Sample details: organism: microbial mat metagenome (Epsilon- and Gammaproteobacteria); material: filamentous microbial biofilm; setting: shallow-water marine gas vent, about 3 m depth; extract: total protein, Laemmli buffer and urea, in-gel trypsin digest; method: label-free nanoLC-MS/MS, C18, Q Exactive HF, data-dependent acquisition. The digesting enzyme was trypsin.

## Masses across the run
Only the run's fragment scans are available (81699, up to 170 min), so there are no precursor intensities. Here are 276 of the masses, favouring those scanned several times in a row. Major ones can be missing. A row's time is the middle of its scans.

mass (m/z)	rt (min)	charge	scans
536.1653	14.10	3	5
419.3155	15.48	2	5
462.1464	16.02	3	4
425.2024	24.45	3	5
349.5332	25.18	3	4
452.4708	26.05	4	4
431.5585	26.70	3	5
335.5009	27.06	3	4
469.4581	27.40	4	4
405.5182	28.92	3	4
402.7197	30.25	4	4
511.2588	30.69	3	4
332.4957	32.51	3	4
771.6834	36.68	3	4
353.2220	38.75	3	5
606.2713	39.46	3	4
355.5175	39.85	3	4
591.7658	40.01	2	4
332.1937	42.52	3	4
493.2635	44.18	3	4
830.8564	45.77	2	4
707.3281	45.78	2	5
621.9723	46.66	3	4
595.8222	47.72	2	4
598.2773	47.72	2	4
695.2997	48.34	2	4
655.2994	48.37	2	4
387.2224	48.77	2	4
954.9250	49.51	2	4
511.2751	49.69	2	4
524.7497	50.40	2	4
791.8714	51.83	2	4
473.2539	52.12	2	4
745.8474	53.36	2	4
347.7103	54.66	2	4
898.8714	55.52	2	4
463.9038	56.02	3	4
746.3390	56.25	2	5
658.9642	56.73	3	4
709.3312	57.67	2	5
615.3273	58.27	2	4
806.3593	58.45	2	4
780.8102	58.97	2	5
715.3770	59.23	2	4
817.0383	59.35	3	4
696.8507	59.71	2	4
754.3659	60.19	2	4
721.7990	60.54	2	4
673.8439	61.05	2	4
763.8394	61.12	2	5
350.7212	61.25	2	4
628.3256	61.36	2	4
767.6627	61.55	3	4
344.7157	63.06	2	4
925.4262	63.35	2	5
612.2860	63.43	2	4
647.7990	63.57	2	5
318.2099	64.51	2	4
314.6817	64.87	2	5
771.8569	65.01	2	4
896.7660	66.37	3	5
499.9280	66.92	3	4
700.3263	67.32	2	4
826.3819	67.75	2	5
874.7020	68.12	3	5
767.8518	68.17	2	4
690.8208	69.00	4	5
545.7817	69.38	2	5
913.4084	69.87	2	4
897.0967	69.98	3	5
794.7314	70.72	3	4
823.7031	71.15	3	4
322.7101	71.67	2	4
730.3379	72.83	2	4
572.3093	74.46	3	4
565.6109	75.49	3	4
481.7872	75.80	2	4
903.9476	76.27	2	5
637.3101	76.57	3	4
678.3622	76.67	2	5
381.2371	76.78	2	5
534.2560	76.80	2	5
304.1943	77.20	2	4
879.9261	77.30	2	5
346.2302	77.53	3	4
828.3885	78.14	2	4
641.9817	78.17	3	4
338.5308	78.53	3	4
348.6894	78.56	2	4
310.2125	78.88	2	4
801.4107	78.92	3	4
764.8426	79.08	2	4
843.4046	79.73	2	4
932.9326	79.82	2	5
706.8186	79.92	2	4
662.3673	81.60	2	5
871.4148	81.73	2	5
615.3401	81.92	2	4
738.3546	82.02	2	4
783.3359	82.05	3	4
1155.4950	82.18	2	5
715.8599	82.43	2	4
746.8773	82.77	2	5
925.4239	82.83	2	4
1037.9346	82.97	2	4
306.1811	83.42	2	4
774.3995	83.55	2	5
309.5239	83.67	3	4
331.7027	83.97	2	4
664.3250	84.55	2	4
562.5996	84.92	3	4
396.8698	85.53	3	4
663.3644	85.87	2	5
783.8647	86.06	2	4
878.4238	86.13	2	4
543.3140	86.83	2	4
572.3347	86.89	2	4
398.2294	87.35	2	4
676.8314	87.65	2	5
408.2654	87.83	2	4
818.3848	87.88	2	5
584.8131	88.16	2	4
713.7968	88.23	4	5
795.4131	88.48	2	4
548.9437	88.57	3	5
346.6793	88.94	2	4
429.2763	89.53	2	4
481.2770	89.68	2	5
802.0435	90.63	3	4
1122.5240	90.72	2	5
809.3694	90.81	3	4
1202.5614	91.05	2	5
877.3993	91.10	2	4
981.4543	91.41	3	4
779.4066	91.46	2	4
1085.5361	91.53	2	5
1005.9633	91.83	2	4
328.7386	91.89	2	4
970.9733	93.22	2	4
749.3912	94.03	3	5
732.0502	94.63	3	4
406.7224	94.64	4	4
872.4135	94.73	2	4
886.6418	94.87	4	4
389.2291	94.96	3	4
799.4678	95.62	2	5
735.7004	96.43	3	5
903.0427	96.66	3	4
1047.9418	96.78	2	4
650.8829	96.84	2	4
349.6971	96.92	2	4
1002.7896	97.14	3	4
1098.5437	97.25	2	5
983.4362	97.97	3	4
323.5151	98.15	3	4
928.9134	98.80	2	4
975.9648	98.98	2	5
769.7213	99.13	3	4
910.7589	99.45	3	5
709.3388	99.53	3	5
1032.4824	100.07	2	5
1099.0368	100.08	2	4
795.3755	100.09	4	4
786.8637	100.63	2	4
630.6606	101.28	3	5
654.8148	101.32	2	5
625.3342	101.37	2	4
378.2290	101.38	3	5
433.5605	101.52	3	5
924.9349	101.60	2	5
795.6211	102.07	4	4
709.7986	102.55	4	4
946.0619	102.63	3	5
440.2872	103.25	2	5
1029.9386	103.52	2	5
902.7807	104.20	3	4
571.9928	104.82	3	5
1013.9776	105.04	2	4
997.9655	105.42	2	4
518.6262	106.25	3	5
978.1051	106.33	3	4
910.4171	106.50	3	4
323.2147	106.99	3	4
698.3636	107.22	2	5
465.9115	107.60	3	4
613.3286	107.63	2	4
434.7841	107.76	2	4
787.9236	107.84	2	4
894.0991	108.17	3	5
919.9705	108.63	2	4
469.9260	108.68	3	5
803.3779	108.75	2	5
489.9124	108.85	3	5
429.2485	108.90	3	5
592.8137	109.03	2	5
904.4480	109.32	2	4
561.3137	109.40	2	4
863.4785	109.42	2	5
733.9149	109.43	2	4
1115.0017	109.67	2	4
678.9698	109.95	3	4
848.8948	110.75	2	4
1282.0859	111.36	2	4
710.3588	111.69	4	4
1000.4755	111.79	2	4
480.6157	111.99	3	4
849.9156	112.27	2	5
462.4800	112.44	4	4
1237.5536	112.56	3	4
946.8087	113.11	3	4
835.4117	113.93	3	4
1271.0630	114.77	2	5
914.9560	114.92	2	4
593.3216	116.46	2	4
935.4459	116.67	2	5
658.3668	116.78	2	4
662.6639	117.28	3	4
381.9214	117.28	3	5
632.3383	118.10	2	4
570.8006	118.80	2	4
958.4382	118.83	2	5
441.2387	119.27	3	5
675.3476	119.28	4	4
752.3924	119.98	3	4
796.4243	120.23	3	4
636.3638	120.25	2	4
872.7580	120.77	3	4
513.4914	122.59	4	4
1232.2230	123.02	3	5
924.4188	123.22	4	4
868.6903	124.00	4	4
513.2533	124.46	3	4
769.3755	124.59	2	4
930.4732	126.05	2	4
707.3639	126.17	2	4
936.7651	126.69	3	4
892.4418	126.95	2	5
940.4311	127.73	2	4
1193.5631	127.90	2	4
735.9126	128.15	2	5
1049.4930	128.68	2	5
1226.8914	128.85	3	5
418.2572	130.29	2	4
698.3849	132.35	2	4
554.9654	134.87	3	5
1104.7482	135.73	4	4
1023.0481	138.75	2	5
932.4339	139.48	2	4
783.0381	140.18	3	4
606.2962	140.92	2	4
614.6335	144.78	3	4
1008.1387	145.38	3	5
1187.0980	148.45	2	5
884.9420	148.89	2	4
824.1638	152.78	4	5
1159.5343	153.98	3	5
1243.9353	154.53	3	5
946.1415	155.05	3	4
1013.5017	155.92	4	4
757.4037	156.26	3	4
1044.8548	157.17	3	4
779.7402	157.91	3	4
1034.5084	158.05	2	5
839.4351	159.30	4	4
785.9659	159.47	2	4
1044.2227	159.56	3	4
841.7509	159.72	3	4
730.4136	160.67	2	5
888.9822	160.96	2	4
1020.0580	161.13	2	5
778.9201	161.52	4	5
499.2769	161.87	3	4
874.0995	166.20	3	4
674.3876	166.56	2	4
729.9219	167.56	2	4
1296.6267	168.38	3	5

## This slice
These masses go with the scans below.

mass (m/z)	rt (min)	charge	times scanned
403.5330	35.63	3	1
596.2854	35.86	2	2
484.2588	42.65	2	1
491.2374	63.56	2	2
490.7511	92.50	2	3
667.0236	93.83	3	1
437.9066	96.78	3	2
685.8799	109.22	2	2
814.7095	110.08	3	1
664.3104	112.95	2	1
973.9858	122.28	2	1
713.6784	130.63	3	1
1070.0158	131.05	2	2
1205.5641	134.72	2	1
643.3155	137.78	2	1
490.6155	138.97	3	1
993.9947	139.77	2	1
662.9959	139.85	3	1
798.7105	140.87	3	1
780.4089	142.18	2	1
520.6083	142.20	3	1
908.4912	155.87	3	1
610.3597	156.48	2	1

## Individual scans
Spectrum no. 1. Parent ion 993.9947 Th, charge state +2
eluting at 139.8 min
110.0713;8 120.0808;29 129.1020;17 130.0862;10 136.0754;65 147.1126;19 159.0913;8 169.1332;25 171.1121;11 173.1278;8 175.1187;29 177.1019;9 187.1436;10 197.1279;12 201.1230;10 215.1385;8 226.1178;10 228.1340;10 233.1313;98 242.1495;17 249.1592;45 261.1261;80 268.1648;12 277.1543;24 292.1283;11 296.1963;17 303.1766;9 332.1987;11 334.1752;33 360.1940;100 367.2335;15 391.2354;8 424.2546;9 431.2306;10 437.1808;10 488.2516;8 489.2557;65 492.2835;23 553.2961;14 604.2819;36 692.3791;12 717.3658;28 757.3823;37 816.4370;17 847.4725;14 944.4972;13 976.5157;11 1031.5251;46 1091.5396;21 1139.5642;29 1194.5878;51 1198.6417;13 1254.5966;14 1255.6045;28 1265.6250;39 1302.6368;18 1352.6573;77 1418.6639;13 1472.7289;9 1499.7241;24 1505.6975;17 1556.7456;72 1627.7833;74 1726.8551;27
Proposed peptide: no reliable match

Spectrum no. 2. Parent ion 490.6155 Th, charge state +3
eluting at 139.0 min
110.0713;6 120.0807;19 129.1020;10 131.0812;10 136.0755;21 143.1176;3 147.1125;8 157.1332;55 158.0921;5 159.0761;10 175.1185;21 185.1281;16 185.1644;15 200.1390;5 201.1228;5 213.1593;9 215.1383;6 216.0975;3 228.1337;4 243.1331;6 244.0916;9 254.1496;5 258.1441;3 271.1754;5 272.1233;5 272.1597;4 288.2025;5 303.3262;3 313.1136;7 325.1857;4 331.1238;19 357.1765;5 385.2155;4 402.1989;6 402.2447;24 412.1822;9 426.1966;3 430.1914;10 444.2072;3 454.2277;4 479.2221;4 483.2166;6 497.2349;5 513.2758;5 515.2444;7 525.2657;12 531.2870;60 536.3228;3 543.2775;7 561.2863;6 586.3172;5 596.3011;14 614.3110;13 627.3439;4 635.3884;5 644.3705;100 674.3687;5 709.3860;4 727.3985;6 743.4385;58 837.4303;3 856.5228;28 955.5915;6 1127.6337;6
Proposed peptide: ALSAGDVLVLENLR
Posterior probability: 99%
Peak labels: y1 +R 175.1185, y2 +L 288.2025, y3 +N 402.2447, y4 +E 531.2870, y5 +L 644.3705, y6 +V 743.4385, y7 +L 856.5228, y8 +V 955.5915, y10 +GD 1127.6337, b2 +AL 185.1281, b3 +S 272.1597, b6 +AGD 515.2444, b7 +V 614.3110, b8 +L 727.3985, y1-NH3 158.0921, y2-NH3 271.1754, y3-NH3 385.2155, y4-H2O 513.2758, y5-NH3 627.3439, b3-H2O 254.1496, b4-H2O 325.1857, b6-H2O 497.2349, b7-H2O 596.3011, b8-H2O 709.3860, a2 157.1332, a7 586.3172, int. SA-CO 131.0812, int. SA 159.0761, int. VL-CO 185.1644, int. NL-CO 200.1390, int. LS 201.1228, int. VL 213.1593, int. LE-CO 215.1383, int. SAG 216.0975, int. NL 228.1337, int. LE 243.1331, int. EN 244.0916, int. GDV 272.1233, int. SAGD 331.1238, int. LEN 357.1765

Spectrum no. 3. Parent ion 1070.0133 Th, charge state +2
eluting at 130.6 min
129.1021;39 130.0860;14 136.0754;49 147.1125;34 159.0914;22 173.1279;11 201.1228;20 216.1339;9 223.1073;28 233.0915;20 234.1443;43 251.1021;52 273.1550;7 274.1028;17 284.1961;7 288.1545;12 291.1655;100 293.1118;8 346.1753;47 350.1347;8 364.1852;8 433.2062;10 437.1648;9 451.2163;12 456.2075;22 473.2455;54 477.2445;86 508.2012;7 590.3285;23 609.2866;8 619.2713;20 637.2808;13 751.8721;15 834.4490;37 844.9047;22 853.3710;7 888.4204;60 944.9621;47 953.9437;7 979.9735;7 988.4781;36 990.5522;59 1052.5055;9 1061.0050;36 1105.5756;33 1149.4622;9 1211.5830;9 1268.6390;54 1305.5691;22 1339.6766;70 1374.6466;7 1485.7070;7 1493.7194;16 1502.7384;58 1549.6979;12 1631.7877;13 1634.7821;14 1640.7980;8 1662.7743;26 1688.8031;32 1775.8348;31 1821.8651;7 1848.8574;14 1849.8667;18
Proposed peptide: YSLSGEYAYDRPFLWGSK
Posterior probability: 99%
Peak labels: y1 +K 147.1125, y2 +S 234.1443, y3 +G 291.1655, y4 +W 477.2445, y5 +L 590.3285, y7 +PF 834.4490, y8 +R 990.5522, y9 +D 1105.5756, y10 +Y 1268.6390, y11 +A 1339.6766, y12 +Y 1502.7384, y12++ 751.8721, y13 +E 1631.7877, y14 +G 1688.8031, y14++ 844.9047, y15 +S 1775.8348, y15++ 888.4204, y16++ +L 944.9621, y17++ +S 988.4781, b2 +YS 251.1021, b3 +L 364.1852, b4 +S 451.2163, b6 +GE 637.2808, b10 1149.4622, b11 +R 1305.5691, b13 +PF 1549.6979, b14 +L 1662.7743, b15 +W 1848.8574, y1-H2O 129.1021, y1-NH3 130.0860, y2-H2O 216.1339, y3-H2O 273.1550, y12-NH3 1485.7070, y17-NH3++ 979.9735, b2-H2O 233.0915, b3-H2O 346.1753, b4-H2O 433.2062, b6-H2O 619.2713, b8-H2O 853.3710, a2 223.1073, a6 609.2866, a14 1634.7821, p-H2O++ 1061.0050, int. SL-CO 173.1279, int. SL 201.1228, int. SGE 274.1028, int. SLS 288.1545, int. EY 293.1118, int. GEY 350.1347, int. SGEY 437.1648, Imm-Y 136.0754, Imm-W 159.0914, b15 iso1 1849.8667

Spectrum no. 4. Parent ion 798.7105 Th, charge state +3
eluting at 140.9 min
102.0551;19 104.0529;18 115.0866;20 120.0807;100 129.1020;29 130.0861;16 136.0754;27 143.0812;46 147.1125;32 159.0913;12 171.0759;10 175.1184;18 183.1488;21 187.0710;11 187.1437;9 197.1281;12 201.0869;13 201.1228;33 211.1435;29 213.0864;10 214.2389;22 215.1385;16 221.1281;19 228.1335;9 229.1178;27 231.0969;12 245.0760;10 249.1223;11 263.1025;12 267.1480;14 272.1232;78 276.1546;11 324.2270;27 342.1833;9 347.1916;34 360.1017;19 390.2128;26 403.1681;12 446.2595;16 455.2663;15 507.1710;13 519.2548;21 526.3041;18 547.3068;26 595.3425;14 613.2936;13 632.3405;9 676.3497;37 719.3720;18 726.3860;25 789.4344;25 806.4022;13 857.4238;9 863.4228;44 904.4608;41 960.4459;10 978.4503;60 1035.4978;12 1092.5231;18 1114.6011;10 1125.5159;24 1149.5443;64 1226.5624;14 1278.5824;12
Proposed peptide: AAEMPIIMASTEGGMDIETVAEK
Posterior probability: 99%
Peak labels: y1 +K 147.1125, y2 +E 276.1546, y3 +A 347.1916, y4 +V 446.2595, y5 +T 547.3068, y6 +E 676.3497, y7 +I 789.4344, y8 +D 904.4608, y9 +M 1035.4978, y10 +G 1092.5231, y11 +G 1149.5443, y12 +E 1278.5824, b2 +AA 143.0812, b3 +E 272.1232, b4 +M 403.1681, b6 +PI 613.2936, b7 +I 726.3860, b8 +M 857.4238, y1-H2O 129.1020, y1-NH3 130.0861, a2 115.0866, int. PII 324.2270, int. MPI 342.1833, int. MPII 455.2663, int. PIIMA 526.3041, Imm-E 102.0551, Imm-M 104.0529

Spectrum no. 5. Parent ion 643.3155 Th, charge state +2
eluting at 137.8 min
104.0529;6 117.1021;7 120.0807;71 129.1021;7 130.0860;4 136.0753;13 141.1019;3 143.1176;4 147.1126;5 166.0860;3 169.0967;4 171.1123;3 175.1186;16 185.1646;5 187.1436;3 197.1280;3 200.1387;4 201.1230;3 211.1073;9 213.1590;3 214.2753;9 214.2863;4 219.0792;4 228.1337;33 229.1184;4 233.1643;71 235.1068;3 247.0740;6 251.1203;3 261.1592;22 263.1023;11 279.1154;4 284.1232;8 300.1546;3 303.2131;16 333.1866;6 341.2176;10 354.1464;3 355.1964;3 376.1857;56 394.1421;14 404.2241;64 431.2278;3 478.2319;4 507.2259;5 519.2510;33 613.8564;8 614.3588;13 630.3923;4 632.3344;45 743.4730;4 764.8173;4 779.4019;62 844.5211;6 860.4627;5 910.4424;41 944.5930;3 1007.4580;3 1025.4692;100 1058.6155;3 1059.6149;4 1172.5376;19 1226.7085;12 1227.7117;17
Proposed peptide: LFDMFIDAGTR
Posterior probability: 99%
Peak labels: y1 +R 175.1186, y3 +GT 333.1866, y4 +A 404.2241, y5 +D 519.2510, y6 +I 632.3344, y7 +F 779.4019, y8 +M 910.4424, y9 +D 1025.4692, y10 +F 1172.5376, b2 +LF 261.1592, b3 +D 376.1857, b4 +M 507.2259, y5-H2O++ 251.1203, y9-H2O 1007.4580, a2 233.1643, int. ID-CO 201.1230, int. DM-CO 219.0792, int. ID 229.1184, int. FD-CO 235.1068, int. DM 247.0740, int. FD 263.1023, int. MF 279.1154, int. IDA 300.1546, int. FDM 394.1421, Imm-M 104.0529, Imm-F 120.0807

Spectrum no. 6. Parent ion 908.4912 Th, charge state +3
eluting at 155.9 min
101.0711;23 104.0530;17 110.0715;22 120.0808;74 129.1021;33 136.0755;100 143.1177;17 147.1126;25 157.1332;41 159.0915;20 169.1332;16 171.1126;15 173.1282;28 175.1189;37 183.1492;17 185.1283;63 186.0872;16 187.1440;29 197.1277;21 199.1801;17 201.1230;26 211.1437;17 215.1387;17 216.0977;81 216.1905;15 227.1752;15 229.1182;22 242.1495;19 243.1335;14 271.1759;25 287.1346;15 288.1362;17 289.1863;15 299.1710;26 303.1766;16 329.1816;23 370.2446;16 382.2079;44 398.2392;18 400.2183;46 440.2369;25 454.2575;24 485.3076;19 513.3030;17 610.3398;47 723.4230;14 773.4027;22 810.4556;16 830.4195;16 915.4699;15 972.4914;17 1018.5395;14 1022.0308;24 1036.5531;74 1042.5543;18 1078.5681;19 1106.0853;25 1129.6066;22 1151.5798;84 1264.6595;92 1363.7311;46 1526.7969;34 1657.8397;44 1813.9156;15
Proposed peptide: LASQIGAGLVGVMYVLDEPSIGLHQR
Posterior probability: 99%
Peak labels: y1 +R 175.1189, y2 +Q 303.1766, y3 +H 440.2369, y5 +GL 610.3398, y6 +I 723.4230, y7 +S 810.4556, y8++ +P 454.2575, y9 +E 1036.5531, y10 +D 1151.5798, y11 +L 1264.6595, y12 +V 1363.7311, y13 +Y 1526.7969, y14 +M 1657.8397, y16 +GV 1813.9156, y21++ 1106.0853, b2 +LA 185.1283, b4 +SQ 400.2183, b5 +I 513.3030, y9-H2O 1018.5395, b4-H2O 382.2079, a2 157.1332, a5 485.3076, int. IG-CO 143.1177, int. IG 171.1126, int. SI-CO 173.1282, int. GAG 186.0872, int. SI 201.1230, int. SQ 216.0977, int. LD 229.1182, int. QI 242.1495, int. ASQ 287.1346, int. GVM 288.1362, int. QIG 299.1710, int. SQI 329.1816, Imm-Q 101.0711, Imm-M 104.0530, Imm-H 110.0715, Imm-Y 136.0755

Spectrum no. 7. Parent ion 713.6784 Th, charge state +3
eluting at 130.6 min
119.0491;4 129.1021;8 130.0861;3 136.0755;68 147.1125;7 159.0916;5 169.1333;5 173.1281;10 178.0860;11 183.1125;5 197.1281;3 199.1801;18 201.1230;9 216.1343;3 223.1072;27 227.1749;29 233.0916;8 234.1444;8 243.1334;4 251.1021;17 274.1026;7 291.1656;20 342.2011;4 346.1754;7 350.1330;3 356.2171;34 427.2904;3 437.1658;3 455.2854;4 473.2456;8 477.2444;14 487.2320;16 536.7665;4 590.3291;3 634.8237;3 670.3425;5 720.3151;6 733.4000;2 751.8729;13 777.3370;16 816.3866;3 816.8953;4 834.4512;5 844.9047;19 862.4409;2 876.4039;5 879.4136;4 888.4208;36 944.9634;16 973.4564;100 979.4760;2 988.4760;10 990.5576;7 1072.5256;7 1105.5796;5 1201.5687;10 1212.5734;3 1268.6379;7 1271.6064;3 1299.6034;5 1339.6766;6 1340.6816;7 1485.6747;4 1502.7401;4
The same neutral mass as scan 3, at another charge and at about the same time. Recurring here: that scan's y10, y11, y12, y12++, y14++, y15++, y16++ and y17++.
Proposed peptide: YSLSGEYAYDRPFLWGSK
Posterior probability: 99%
Peak labels: y1 +K 147.1125, y2 +S 234.1444, y3 +G 291.1656, y4 +W 477.2444, y5 +L 590.3291, y7 +PF 834.4512, y8 +R 990.5576, y9 +D 1105.5796, y10 +Y 1268.6379, y10++ 634.8237, y11 +A 1339.6766, y11++ 670.3425, y12 +Y 1502.7401, y12++ 751.8729, y14++ +GE 844.9047, y15++ +S 888.4208, y16++ +L 944.9634, y17++ +S 988.4760, b2 +YS 251.1021, y1-H2O 129.1021, y1-NH3 130.0861, y2-H2O 216.1343, y15-H2O++ 879.4136, y17-H2O++ 979.4760, b2-H2O 233.0916, b3-H2O 346.1754, a2 223.1072, int. SL-CO 173.1281, int. SL-H2O 183.1125, int. SL 201.1230, int. SGE 274.1026, int. GEY 350.1330, int. SGEY 437.1658, Imm-Y 136.0755, Imm-W 159.0916, y11 iso1 1340.6816

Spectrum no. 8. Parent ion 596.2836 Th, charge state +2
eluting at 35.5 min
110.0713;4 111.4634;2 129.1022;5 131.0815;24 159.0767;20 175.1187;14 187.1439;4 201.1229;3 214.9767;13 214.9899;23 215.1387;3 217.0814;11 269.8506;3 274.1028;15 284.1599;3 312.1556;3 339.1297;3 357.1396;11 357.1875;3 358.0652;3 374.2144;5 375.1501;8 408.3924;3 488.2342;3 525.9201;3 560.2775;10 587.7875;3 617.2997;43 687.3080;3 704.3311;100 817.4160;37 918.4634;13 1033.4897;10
Proposed peptide: SADTLSGGEAQR
Posterior probability: 99%
Peak labels: y1 +R 175.1187, y3 +AQ 374.2144, y5 +GE 560.2775, y6 +G 617.2997, y7 +S 704.3311, y8 +L 817.4160, y9 +T 918.4634, y10 +D 1033.4897, b2 +SA 159.0767, b3 +D 274.1028, b4 +T 375.1501, b5 +L 488.2342, y3-NH3 357.1875, y7-NH3 687.3080, b4-H2O 357.1396, a2 131.0815, int. TL-CO 187.1439, int. LS 201.1229, int. TL 215.1387, int. DT 217.0814

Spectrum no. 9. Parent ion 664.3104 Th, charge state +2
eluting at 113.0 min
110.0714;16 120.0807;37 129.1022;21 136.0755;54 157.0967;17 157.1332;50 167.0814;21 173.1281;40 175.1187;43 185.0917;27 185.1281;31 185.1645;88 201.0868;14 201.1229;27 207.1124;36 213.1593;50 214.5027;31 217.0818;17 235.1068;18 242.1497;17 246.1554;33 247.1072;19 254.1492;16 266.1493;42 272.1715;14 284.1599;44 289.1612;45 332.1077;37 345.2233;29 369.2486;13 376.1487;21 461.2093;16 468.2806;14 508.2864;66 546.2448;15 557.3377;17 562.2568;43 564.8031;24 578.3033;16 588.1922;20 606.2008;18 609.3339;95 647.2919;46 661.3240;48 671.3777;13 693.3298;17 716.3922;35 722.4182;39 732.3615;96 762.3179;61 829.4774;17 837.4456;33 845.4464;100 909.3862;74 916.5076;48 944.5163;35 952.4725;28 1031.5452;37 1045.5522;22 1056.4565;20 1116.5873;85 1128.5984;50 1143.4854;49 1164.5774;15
Proposed peptide: [Gln->pyro-Glu]-QYTDDLTYVAR
Posterior probability: 99%
Peak labels: y1 +R 175.1187, y2 +A 246.1554, y3 +V 345.2233, y4 +Y 508.2864, y5 +T 609.3339, y6 +L 722.4182, y7 +D 837.4456, y8 +D 952.4725, b3 +[Gln->pyro-Glu]-QYT 376.1487, b5 +DD 606.2008, b5-H2O 588.1922, a2 247.1072, int. TDD 332.1077, Imm-Y 136.0755

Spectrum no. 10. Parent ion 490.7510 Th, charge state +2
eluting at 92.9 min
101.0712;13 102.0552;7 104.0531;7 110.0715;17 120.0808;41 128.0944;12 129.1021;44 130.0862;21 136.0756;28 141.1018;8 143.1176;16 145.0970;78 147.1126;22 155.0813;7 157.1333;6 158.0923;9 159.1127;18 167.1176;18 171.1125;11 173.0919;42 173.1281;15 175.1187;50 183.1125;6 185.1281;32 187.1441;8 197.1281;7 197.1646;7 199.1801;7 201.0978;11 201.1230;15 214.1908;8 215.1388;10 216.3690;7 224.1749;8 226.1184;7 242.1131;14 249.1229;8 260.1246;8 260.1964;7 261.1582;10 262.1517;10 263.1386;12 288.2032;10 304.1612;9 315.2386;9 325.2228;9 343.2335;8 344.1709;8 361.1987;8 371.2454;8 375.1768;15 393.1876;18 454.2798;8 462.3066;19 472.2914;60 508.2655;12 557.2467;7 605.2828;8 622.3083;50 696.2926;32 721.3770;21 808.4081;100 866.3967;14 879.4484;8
Proposed peptide: TASVNFWR
Posterior probability: 99%
Peak labels: y1 +R 175.1187, y2 +W 361.1987, y3 +F 508.2655, y4 +N 622.3083, y5 +V 721.3770, y6 +S 808.4081, y7 +A 879.4484, b2 +TA 173.0919, b3 +S 260.1246, y1-NH3 158.0923, y2-NH3 344.1709, y4-NH3 605.2828, b2-H2O 155.0813, b3-H2O 242.1131, a2 145.0970, Imm-F 120.0808

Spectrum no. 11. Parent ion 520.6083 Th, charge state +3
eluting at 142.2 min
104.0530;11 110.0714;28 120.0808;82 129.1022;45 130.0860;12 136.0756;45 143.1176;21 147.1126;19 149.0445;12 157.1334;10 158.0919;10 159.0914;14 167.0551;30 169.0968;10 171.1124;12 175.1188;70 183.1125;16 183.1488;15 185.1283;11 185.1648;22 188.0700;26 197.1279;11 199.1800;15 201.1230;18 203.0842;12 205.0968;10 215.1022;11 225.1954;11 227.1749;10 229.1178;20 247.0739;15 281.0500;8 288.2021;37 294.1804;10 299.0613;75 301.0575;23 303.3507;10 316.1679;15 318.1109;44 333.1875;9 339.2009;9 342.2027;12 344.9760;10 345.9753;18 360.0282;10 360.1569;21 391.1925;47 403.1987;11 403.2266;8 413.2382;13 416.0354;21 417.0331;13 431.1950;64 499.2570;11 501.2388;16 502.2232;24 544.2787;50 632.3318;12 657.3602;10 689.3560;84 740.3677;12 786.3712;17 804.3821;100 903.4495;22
Proposed peptide: LDMALLVDGLQSER
Posterior probability: 50%
Close rivals: IDMALLVDGLQSER (50%)
I/L variants: identical fragment masses.
Peak labels, taking the likeliest candidate: y1 +R 175.1188, y3 +SE 391.1925, y5 +LQ 632.3318, y6 +G 689.3560, y7 +D 804.3821, y8 +V 903.4495, b2 +LD 229.1178, b3 +M 360.1569, b4 +A 431.1950, b5 +L 544.2787, b6 +L 657.3602, y1-NH3 158.0919, y4-H2O 501.2388, y4-NH3 502.2232, y7-H2O 786.3712, a2 201.1230, a4 403.1987, int. MAL 316.1679, int. DMA 318.1109, Imm-M 104.0530

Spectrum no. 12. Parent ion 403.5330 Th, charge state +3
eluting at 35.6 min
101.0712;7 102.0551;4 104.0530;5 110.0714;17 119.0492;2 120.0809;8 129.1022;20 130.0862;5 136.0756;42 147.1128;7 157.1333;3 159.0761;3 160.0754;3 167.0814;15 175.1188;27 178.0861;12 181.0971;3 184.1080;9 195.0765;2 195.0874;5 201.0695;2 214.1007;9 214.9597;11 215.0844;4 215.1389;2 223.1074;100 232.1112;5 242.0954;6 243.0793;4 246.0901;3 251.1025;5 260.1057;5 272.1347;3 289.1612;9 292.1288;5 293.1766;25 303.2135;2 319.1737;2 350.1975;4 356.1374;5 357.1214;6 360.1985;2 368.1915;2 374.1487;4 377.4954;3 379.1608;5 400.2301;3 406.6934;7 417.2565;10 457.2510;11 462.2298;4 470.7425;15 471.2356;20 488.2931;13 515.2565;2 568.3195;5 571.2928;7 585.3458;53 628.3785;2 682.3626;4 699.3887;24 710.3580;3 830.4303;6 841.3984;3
Proposed peptide: SYQMNPANRK
Posterior probability: 99%
Peak labels: y1 +K 147.1128, y2 +R 303.2135, y3 +N 417.2565, y4 +A 488.2931, y5 +P 585.3458, y5++ 293.1766, y6 +N 699.3887, y6++ 350.1975, y7 +M 830.4303, b2 +SY 251.1025, b3 +Q 379.1608, y1-H2O 129.1022, y1-NH3 130.0862, y3-NH3 400.2301, y5-NH3 568.3195, y6-NH3 682.3626, y8-NH3++ 471.2356, a2 223.1074, int. QM-CO 232.1112, int. MN 246.0901, int. QM 260.1057, int. YQ 292.1288, int. QMN 374.1487, Imm-Q 101.0712, Imm-M 104.0530, Imm-Y 136.0756

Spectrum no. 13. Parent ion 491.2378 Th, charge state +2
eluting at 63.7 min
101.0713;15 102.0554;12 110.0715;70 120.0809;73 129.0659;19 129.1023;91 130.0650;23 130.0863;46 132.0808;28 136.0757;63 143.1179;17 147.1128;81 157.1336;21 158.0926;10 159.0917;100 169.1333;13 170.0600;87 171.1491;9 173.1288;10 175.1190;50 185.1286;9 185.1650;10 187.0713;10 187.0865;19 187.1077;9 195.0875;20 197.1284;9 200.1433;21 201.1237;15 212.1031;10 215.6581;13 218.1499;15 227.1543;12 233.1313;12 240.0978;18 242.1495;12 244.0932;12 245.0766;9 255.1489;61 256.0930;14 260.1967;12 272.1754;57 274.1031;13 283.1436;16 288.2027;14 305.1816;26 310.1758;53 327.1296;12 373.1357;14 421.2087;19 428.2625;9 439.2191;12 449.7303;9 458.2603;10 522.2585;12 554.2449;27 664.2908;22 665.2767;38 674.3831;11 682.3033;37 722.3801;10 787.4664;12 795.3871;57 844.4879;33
Proposed peptide: WLQDEYK
Posterior probability: 98%
Peak labels: y1 +K 147.1128, y2 +Y 310.1758, y3 +E 439.2191, y4 +D 554.2449, y5 +Q 682.3033, y6 +L 795.3871, y1-H2O 129.1023, y1-NH3 130.0863, y3-H2O 421.2087, y5-H2O 664.2908, y5-NH3 665.2767, a2 272.1754, int. QDE 373.1357, Imm-Q 101.0713, Imm-E 102.0554, Imm-Y 136.0757, Imm-W 159.0917

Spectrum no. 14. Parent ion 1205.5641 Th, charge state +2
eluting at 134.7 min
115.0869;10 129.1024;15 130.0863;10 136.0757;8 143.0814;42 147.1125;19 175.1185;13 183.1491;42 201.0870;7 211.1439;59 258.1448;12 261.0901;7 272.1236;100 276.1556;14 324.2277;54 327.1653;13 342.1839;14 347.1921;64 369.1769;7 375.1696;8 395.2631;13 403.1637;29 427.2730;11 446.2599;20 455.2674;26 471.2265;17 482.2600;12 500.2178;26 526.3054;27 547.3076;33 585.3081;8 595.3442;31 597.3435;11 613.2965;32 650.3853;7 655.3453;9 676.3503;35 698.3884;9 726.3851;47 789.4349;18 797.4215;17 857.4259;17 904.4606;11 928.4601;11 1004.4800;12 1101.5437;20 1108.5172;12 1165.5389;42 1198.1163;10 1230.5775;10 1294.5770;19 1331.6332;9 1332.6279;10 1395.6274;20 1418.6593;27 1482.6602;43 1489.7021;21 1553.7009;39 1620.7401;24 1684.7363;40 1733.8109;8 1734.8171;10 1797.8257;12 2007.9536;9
Compared with scan 4, this peptide measures about 16.00 Da heavier. The peaks in common include scan 4's y1, y2, y3, y4, y5, y6, y7 and y8. Shifted by that mass: scan 4's y10 to 1108.5172, y11 to 1165.5389, y12 to 1294.5770.
Proposed peptide: AAEMPIIMASTEGGM[Oxidation]DIETVAEK
Posterior probability: 99%
Peak labels: y1 +K 147.1125, y2 +E 276.1556, y3 +A 347.1921, y4 +V 446.2599, y5 +T 547.3076, y6 +E 676.3503, y7 +I 789.4349, y8 +D 904.4606, y10 +GM[Oxidation] 1108.5172, y11 +G 1165.5389, y12 +E 1294.5770, y13 +T 1395.6274, y14 +S 1482.6602, y15 +A 1553.7009, y16 +M 1684.7363, y17 +I 1797.8257, y19 +PI 2007.9536, y19++ 1004.4800, b2 +AA 143.0814, b3 +E 272.1236, b4 +M 403.1637, b5 +P 500.2178, b6 +I 613.2965, b7 +I 726.3851, b8 +M 857.4259, b9 +A 928.4601, y1-H2O 129.1024, y1-NH3 130.0863, y2-H2O 258.1448, y11-CH4SO 1101.5437, y12-CH4SO 1230.5775, y13-CH4SO 1331.6332, y14-CH4SO 1418.6593, y15-CH4SO 1489.7021, y16-CH4SO 1620.7401, a2 115.0869, a4 375.1696, a6 585.3081, a7 698.3884, int. PI-CO 183.1491, int. AE 201.0870, int. PI 211.1439, int. EM 261.0901, int. PII 324.2277, int. MPI 342.1839, int. MPII 455.2674, int. EMPI 471.2265, int. PIIMA 526.3054, y13-CH4SO iso1 1332.6279

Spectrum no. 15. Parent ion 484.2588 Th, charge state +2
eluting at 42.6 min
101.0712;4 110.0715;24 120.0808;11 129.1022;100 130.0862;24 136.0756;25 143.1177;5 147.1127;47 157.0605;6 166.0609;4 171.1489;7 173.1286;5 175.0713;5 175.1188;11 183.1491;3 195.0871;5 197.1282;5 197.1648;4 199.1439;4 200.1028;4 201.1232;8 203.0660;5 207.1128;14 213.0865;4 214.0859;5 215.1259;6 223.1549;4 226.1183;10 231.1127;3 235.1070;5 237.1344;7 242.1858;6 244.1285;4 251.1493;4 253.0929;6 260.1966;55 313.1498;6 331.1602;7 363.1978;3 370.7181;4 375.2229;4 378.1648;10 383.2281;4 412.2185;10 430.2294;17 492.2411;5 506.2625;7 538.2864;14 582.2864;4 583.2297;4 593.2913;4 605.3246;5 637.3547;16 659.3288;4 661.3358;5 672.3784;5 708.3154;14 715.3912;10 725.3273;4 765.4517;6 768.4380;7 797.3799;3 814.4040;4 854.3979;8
Proposed peptide: SDKVYDIK
Posterior probability: 99%
Peak labels: y1 +K 147.1127, y2 +I 260.1966, y3 +D 375.2229, y4 +Y 538.2864, y5 +V 637.3547, y6 +K 765.4517, y6++ 383.2281, b2 +SD 203.0660, b3 +K 331.1602, b4 +V 430.2294, b5 +Y 593.2913, b6 +D 708.3154, y1-H2O 129.1022, y1-NH3 130.0862, y2-H2O 242.1858, b3-H2O 313.1498, b4-H2O 412.2185, a2 175.0713, int. DK 244.1285, int. VYD 378.1648, int. DKVY 506.2625, Imm-Y 136.0756

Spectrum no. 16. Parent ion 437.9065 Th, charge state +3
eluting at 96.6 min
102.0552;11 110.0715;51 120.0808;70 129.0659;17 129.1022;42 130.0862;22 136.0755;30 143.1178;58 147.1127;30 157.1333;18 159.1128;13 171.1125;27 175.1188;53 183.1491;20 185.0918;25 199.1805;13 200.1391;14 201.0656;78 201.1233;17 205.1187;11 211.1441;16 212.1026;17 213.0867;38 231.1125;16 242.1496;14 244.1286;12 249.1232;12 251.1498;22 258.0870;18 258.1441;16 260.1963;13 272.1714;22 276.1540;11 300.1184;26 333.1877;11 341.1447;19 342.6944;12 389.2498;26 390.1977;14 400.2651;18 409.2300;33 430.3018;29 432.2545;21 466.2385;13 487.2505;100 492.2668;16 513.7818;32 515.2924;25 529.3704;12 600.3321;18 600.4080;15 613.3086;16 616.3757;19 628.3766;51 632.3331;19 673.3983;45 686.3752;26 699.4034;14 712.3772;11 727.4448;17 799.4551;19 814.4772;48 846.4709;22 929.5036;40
Proposed peptide: TNLHFVLPNEK
Posterior probability: 99%
Peak labels: y1 +K 147.1127, y2 +E 276.1540, y3 +N 390.1977, y4 +P 487.2505, y4++ 244.1286, y5 +L 600.3321, y6 +V 699.4034, y7 +F 846.4709, y8++ +H 492.2668, b4 466.2385, b5 +F 613.3086, b6 +V 712.3772, y1-H2O 129.1022, y1-NH3 130.0862, y2-H2O 258.1441, int. PNE 341.1447, Imm-E 102.0552, Imm-H 110.0715, Imm-F 120.0808
Probably co-isolated: GLIPDSVIDRPK, 3+, precursor 437.25. Ions: b2 171.1125, y3 400.2651, y4 515.2924, y5 628.3766, y6 727.4448, y7 814.4772, y8 929.5036

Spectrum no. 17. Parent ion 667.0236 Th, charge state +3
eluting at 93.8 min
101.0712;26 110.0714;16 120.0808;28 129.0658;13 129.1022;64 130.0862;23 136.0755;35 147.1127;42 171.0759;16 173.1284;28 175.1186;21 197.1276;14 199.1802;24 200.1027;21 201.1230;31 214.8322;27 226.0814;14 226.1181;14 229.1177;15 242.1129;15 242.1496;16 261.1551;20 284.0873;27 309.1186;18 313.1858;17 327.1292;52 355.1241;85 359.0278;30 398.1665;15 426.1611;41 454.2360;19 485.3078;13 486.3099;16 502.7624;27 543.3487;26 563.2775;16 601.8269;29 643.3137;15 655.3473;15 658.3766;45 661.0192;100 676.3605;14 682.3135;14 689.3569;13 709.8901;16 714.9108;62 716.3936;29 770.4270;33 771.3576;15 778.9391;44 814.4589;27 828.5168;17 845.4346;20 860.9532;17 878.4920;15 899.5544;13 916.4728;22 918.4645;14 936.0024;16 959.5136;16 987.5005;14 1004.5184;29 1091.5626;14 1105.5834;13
Proposed peptide: QN[Deamidated]GAAQILSRPSVLSTNNK
Posterior probability: 98%
Peak labels: y1 +K 147.1127, y2 +N 261.1551, y5 +STN 563.2775, y6 +L 676.3605, y9 +PSV 959.5136, y11++ +SR 601.8269, y13++ +IL 714.9108, y14++ +Q 778.9391, y15++ +A 814.4589, y17++ +GA 878.4920, y18++ +N[Deamidated] 936.0024, y1-H2O 129.1022, y1-NH3 130.0862, y8-NH3 845.4346, y14-NH3++ 770.4270, b2-H2O 226.0814, b3-NH3 284.0873, b4-NH3 355.1241, b5-NH3 426.1611, b14-H2O++ 709.8901, b17-H2O++ 860.9532, b18-NH3++ 918.4645, a1 101.0712, p-H2O+++ 661.0192, int. GA 129.0658, int. LS-CO 173.1284, int. AQ 200.1027, int. LS 201.1230, int. QI 242.1496, int. AQI 313.1858

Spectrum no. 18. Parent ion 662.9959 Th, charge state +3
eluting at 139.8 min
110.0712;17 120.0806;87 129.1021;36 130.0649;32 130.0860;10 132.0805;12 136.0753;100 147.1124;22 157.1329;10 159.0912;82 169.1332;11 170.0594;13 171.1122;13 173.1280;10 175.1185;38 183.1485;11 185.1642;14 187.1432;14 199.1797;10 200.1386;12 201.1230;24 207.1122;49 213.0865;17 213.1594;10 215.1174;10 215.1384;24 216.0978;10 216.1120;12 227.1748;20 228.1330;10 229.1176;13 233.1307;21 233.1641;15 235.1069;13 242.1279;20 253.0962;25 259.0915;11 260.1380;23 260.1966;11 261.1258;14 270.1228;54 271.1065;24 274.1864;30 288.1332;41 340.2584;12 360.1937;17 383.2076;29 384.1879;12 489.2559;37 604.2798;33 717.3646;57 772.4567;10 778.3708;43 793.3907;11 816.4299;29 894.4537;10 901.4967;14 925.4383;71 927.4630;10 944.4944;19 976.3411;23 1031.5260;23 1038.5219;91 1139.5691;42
Proposed peptide: no peptide assigned

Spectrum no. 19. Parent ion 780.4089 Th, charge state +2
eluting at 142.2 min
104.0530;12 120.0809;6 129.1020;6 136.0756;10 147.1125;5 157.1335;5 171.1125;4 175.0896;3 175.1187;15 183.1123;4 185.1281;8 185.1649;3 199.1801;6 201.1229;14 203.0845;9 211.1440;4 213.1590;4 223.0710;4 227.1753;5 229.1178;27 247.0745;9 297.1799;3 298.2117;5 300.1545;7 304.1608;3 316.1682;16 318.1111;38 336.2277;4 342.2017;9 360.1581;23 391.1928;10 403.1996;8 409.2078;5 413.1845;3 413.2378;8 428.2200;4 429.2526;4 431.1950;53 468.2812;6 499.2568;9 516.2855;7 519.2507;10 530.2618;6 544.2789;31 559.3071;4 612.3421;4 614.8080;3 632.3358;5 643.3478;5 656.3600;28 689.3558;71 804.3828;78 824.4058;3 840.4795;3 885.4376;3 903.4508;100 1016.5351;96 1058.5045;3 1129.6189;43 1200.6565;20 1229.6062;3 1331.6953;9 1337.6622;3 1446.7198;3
Proposed peptide: LDMALLVDGLQSER
Posterior probability: 50%
Close rivals: IDMALLVDGLQSER (50%)
I/L variants: identical fragment masses.
Peak labels, taking the likeliest candidate: y1 +R 175.1187, y2 +E 304.1608, y3 +S 391.1928, y4 +Q 519.2507, y5 +L 632.3358, y6 +G 689.3558, y7 +D 804.3828, y8 +V 903.4508, y9 +L 1016.5351, y10 +L 1129.6189, y11 +A 1200.6565, y12 +M 1331.6953, y13 +D 1446.7198, b2 +LD 229.1178, b3 +M 360.1581, b4 +A 431.1950, b5 +L 544.2789, y8-H2O 885.4376, b4-H2O 413.1845, a2 201.1229, a4 403.1996, a5 516.2855, int. AL-CO 157.1335, int. GL 171.1125, int. MA-CO 175.0896, int. AL 185.1281, int. LV-CO 185.1649, int. LL-CO 199.1801, int. MA 203.0845, int. LV 213.1590, int. LL 227.1753, int. DM 247.0745, int. ALL 298.2117, int. MAL 316.1682, int. DMA 318.1111, int. MALL 429.2526, Imm-M 104.0530

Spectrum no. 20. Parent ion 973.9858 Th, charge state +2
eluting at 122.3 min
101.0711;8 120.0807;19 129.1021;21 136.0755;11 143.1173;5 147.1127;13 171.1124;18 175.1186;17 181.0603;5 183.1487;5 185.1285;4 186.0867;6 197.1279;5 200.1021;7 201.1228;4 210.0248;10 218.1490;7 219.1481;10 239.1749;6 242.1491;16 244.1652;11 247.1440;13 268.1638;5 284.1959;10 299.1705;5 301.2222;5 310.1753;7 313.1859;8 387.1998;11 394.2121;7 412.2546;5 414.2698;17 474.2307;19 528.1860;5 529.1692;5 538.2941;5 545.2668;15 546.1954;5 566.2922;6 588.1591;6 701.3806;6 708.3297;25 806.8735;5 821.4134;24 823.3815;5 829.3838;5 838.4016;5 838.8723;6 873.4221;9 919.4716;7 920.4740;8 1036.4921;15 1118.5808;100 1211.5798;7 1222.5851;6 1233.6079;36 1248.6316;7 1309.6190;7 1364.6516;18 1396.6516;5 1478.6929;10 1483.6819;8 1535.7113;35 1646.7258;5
Proposed peptide: none found

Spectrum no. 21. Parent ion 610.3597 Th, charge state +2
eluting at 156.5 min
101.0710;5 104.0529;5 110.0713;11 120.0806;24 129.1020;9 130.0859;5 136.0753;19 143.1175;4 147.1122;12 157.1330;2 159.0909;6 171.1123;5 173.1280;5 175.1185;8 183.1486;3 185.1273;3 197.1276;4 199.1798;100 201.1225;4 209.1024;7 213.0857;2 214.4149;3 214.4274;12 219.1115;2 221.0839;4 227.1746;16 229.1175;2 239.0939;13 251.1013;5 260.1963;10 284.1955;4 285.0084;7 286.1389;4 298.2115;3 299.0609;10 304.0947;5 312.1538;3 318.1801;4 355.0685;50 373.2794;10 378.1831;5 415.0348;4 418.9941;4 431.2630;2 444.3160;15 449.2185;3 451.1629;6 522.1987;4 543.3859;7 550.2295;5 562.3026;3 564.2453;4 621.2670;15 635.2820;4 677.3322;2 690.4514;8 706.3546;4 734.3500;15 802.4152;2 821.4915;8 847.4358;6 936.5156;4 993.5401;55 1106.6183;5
Proposed peptide: LIGDMFVALLK
Posterior probability: 99%
Peak labels: y1 +K 147.1122, y2 +L 260.1963, y3 +L 373.2794, y4 +A 444.3160, y5 +V 543.3859, y6 +F 690.4514, y7 +M 821.4915, y8 +D 936.5156, y9 +G 993.5401, y10 +I 1106.6183, b2 +LI 227.1746, b3 +G 284.1955, b6 +DMF 677.3322, b8 +VA 847.4358, y1-H2O 129.1020, y1-NH3 130.0859, a2 199.1798, int. IG-CO 143.1175, int. AL-CO 157.1330, int. IG 171.1123, int. AL 185.1273, int. IGD 286.1389, int. ALL 298.2115, int. GDM 304.0947, int. FVA 318.1801, int. MFV 378.1831, int. FVAL 431.2630, int. MFVA 449.2185, int. GDMF 451.1629, Imm-M 104.0529, Imm-F 120.0806

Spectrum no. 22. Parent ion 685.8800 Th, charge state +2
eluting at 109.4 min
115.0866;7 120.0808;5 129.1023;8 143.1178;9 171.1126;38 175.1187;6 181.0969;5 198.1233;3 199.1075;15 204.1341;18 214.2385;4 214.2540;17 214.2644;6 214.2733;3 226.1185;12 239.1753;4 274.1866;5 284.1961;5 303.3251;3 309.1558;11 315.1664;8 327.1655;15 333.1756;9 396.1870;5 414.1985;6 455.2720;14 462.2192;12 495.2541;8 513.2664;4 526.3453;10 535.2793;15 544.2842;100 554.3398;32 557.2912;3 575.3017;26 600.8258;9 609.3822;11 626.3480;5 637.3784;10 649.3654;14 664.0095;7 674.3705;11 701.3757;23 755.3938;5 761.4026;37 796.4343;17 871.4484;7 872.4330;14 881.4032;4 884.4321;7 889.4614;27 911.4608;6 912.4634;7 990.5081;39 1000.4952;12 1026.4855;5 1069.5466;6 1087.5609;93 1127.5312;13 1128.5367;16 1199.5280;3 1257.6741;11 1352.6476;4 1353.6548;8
Proposed peptide: IGLPTQSVIEEGK
Posterior probability: 99%
Peak labels: y2 +GK 204.1341, y3 +E 333.1756, y4 +E 462.2192, y5 +I 575.3017, y6 +V 674.3705, y7 +S 761.4026, y8 +Q 889.4614, y9 +T 990.5081, y10 +P 1087.5609, y10++ 544.2842, y11++ +L 600.8258, y12 +G 1257.6741, b2 +IG 171.1126, b3 +L 284.1961, y1-H2O 129.1023, y3-H2O 315.1664, y5-H2O 557.2912, y8-H2O 871.4484, y8-NH3 872.4330, y10-H2O 1069.5466, y10-H2O++ 535.2793, a2 143.1178, int. PT-H2O 181.0969, int. PT 199.1075, int. PTQ-H2O 309.1558, int. PTQ 327.1655, int. PTQS 414.1985, int. PTQSV 513.2664, int. PTQSVI 626.3480

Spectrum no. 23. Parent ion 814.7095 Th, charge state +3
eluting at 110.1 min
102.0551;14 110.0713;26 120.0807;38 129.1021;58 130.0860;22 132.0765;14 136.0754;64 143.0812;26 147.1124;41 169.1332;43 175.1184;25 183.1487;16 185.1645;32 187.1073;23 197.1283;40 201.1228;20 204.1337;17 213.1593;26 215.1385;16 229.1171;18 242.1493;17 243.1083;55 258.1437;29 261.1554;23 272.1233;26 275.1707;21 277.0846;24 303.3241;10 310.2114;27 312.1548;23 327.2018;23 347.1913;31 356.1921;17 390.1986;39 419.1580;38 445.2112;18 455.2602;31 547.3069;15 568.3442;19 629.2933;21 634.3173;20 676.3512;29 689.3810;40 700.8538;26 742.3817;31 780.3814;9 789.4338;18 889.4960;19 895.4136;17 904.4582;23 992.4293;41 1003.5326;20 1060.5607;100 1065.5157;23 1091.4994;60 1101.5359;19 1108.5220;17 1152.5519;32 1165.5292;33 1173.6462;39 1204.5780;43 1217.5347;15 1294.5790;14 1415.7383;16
Against scan 14, this peptide measures about 31.99 Da heavier. Shared peaks include that scan's y3, y5, y6, y7, y8, y10, y11 and y12.
Proposed peptide: AAEMPIIM[Dioxidation]ASTEGGM[Oxidation]DIETVAEK
Posterior probability: 70%
Close rivals: AAEM[Dioxidation]PIIMASTEGGM[Oxidation]DIETVAEK (15%)
Same sequence; the site is what is uncertain.
Peak labels, taking the likeliest candidate: y1 +K 147.1124, y3 +AE 347.1913, y5 +TV 547.3069, y6 +E 676.3512, y7 +I 789.4338, y8 +D 904.4582, y10 +GM[Oxidation] 1108.5220, y11 +G 1165.5292, y12 +E 1294.5790, b2 +AA 143.0812, b3 +E 272.1233, y1-H2O 129.1021, y1-NH3 130.0860, y2-H2O 258.1437, y10-NH3 1091.4994, y11-CH4SO 1101.5359, Imm-E 102.0551

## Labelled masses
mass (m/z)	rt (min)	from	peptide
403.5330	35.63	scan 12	SYQMNPANRK
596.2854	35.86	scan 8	SADTLSGGEAQR
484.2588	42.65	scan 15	SDKVYDIK
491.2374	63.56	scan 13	WLQDEYK
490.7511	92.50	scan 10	TASVNFWR
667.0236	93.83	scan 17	QN[Deamidated]GAAQILSRPSVLSTNNK
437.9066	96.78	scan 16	TNLHFVLPNEK
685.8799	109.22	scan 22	IGLPTQSVIEEGK
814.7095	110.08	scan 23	AAEMPIIM[Dioxidation]ASTEGGM[Oxidation]DIETVAEK (site uncertain)
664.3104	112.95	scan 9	[Gln->pyro-Glu]-QYTDDLTYVAR
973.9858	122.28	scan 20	no label
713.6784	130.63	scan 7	YSLSGEYAYDRPFLWGSK
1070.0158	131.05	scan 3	YSLSGEYAYDRPFLWGSK
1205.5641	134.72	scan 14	AAEMPIIMASTEGGM[Oxidation]DIETVAEK
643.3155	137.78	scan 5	LFDMFIDAGTR
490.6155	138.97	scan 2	ALSAGDVLVLENLR
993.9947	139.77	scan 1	no label
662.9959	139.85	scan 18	no label
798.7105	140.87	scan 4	AAEMPIIMASTEGGMDIETVAEK
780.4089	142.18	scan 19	LDMALLVDGLQSER (I or L uncertain)
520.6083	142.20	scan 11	LDMALLVDGLQSER (I or L uncertain)
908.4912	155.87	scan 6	LASQIGAGLVGVMYVLDEPSIGLHQR
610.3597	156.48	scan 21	LIGDMFVALLK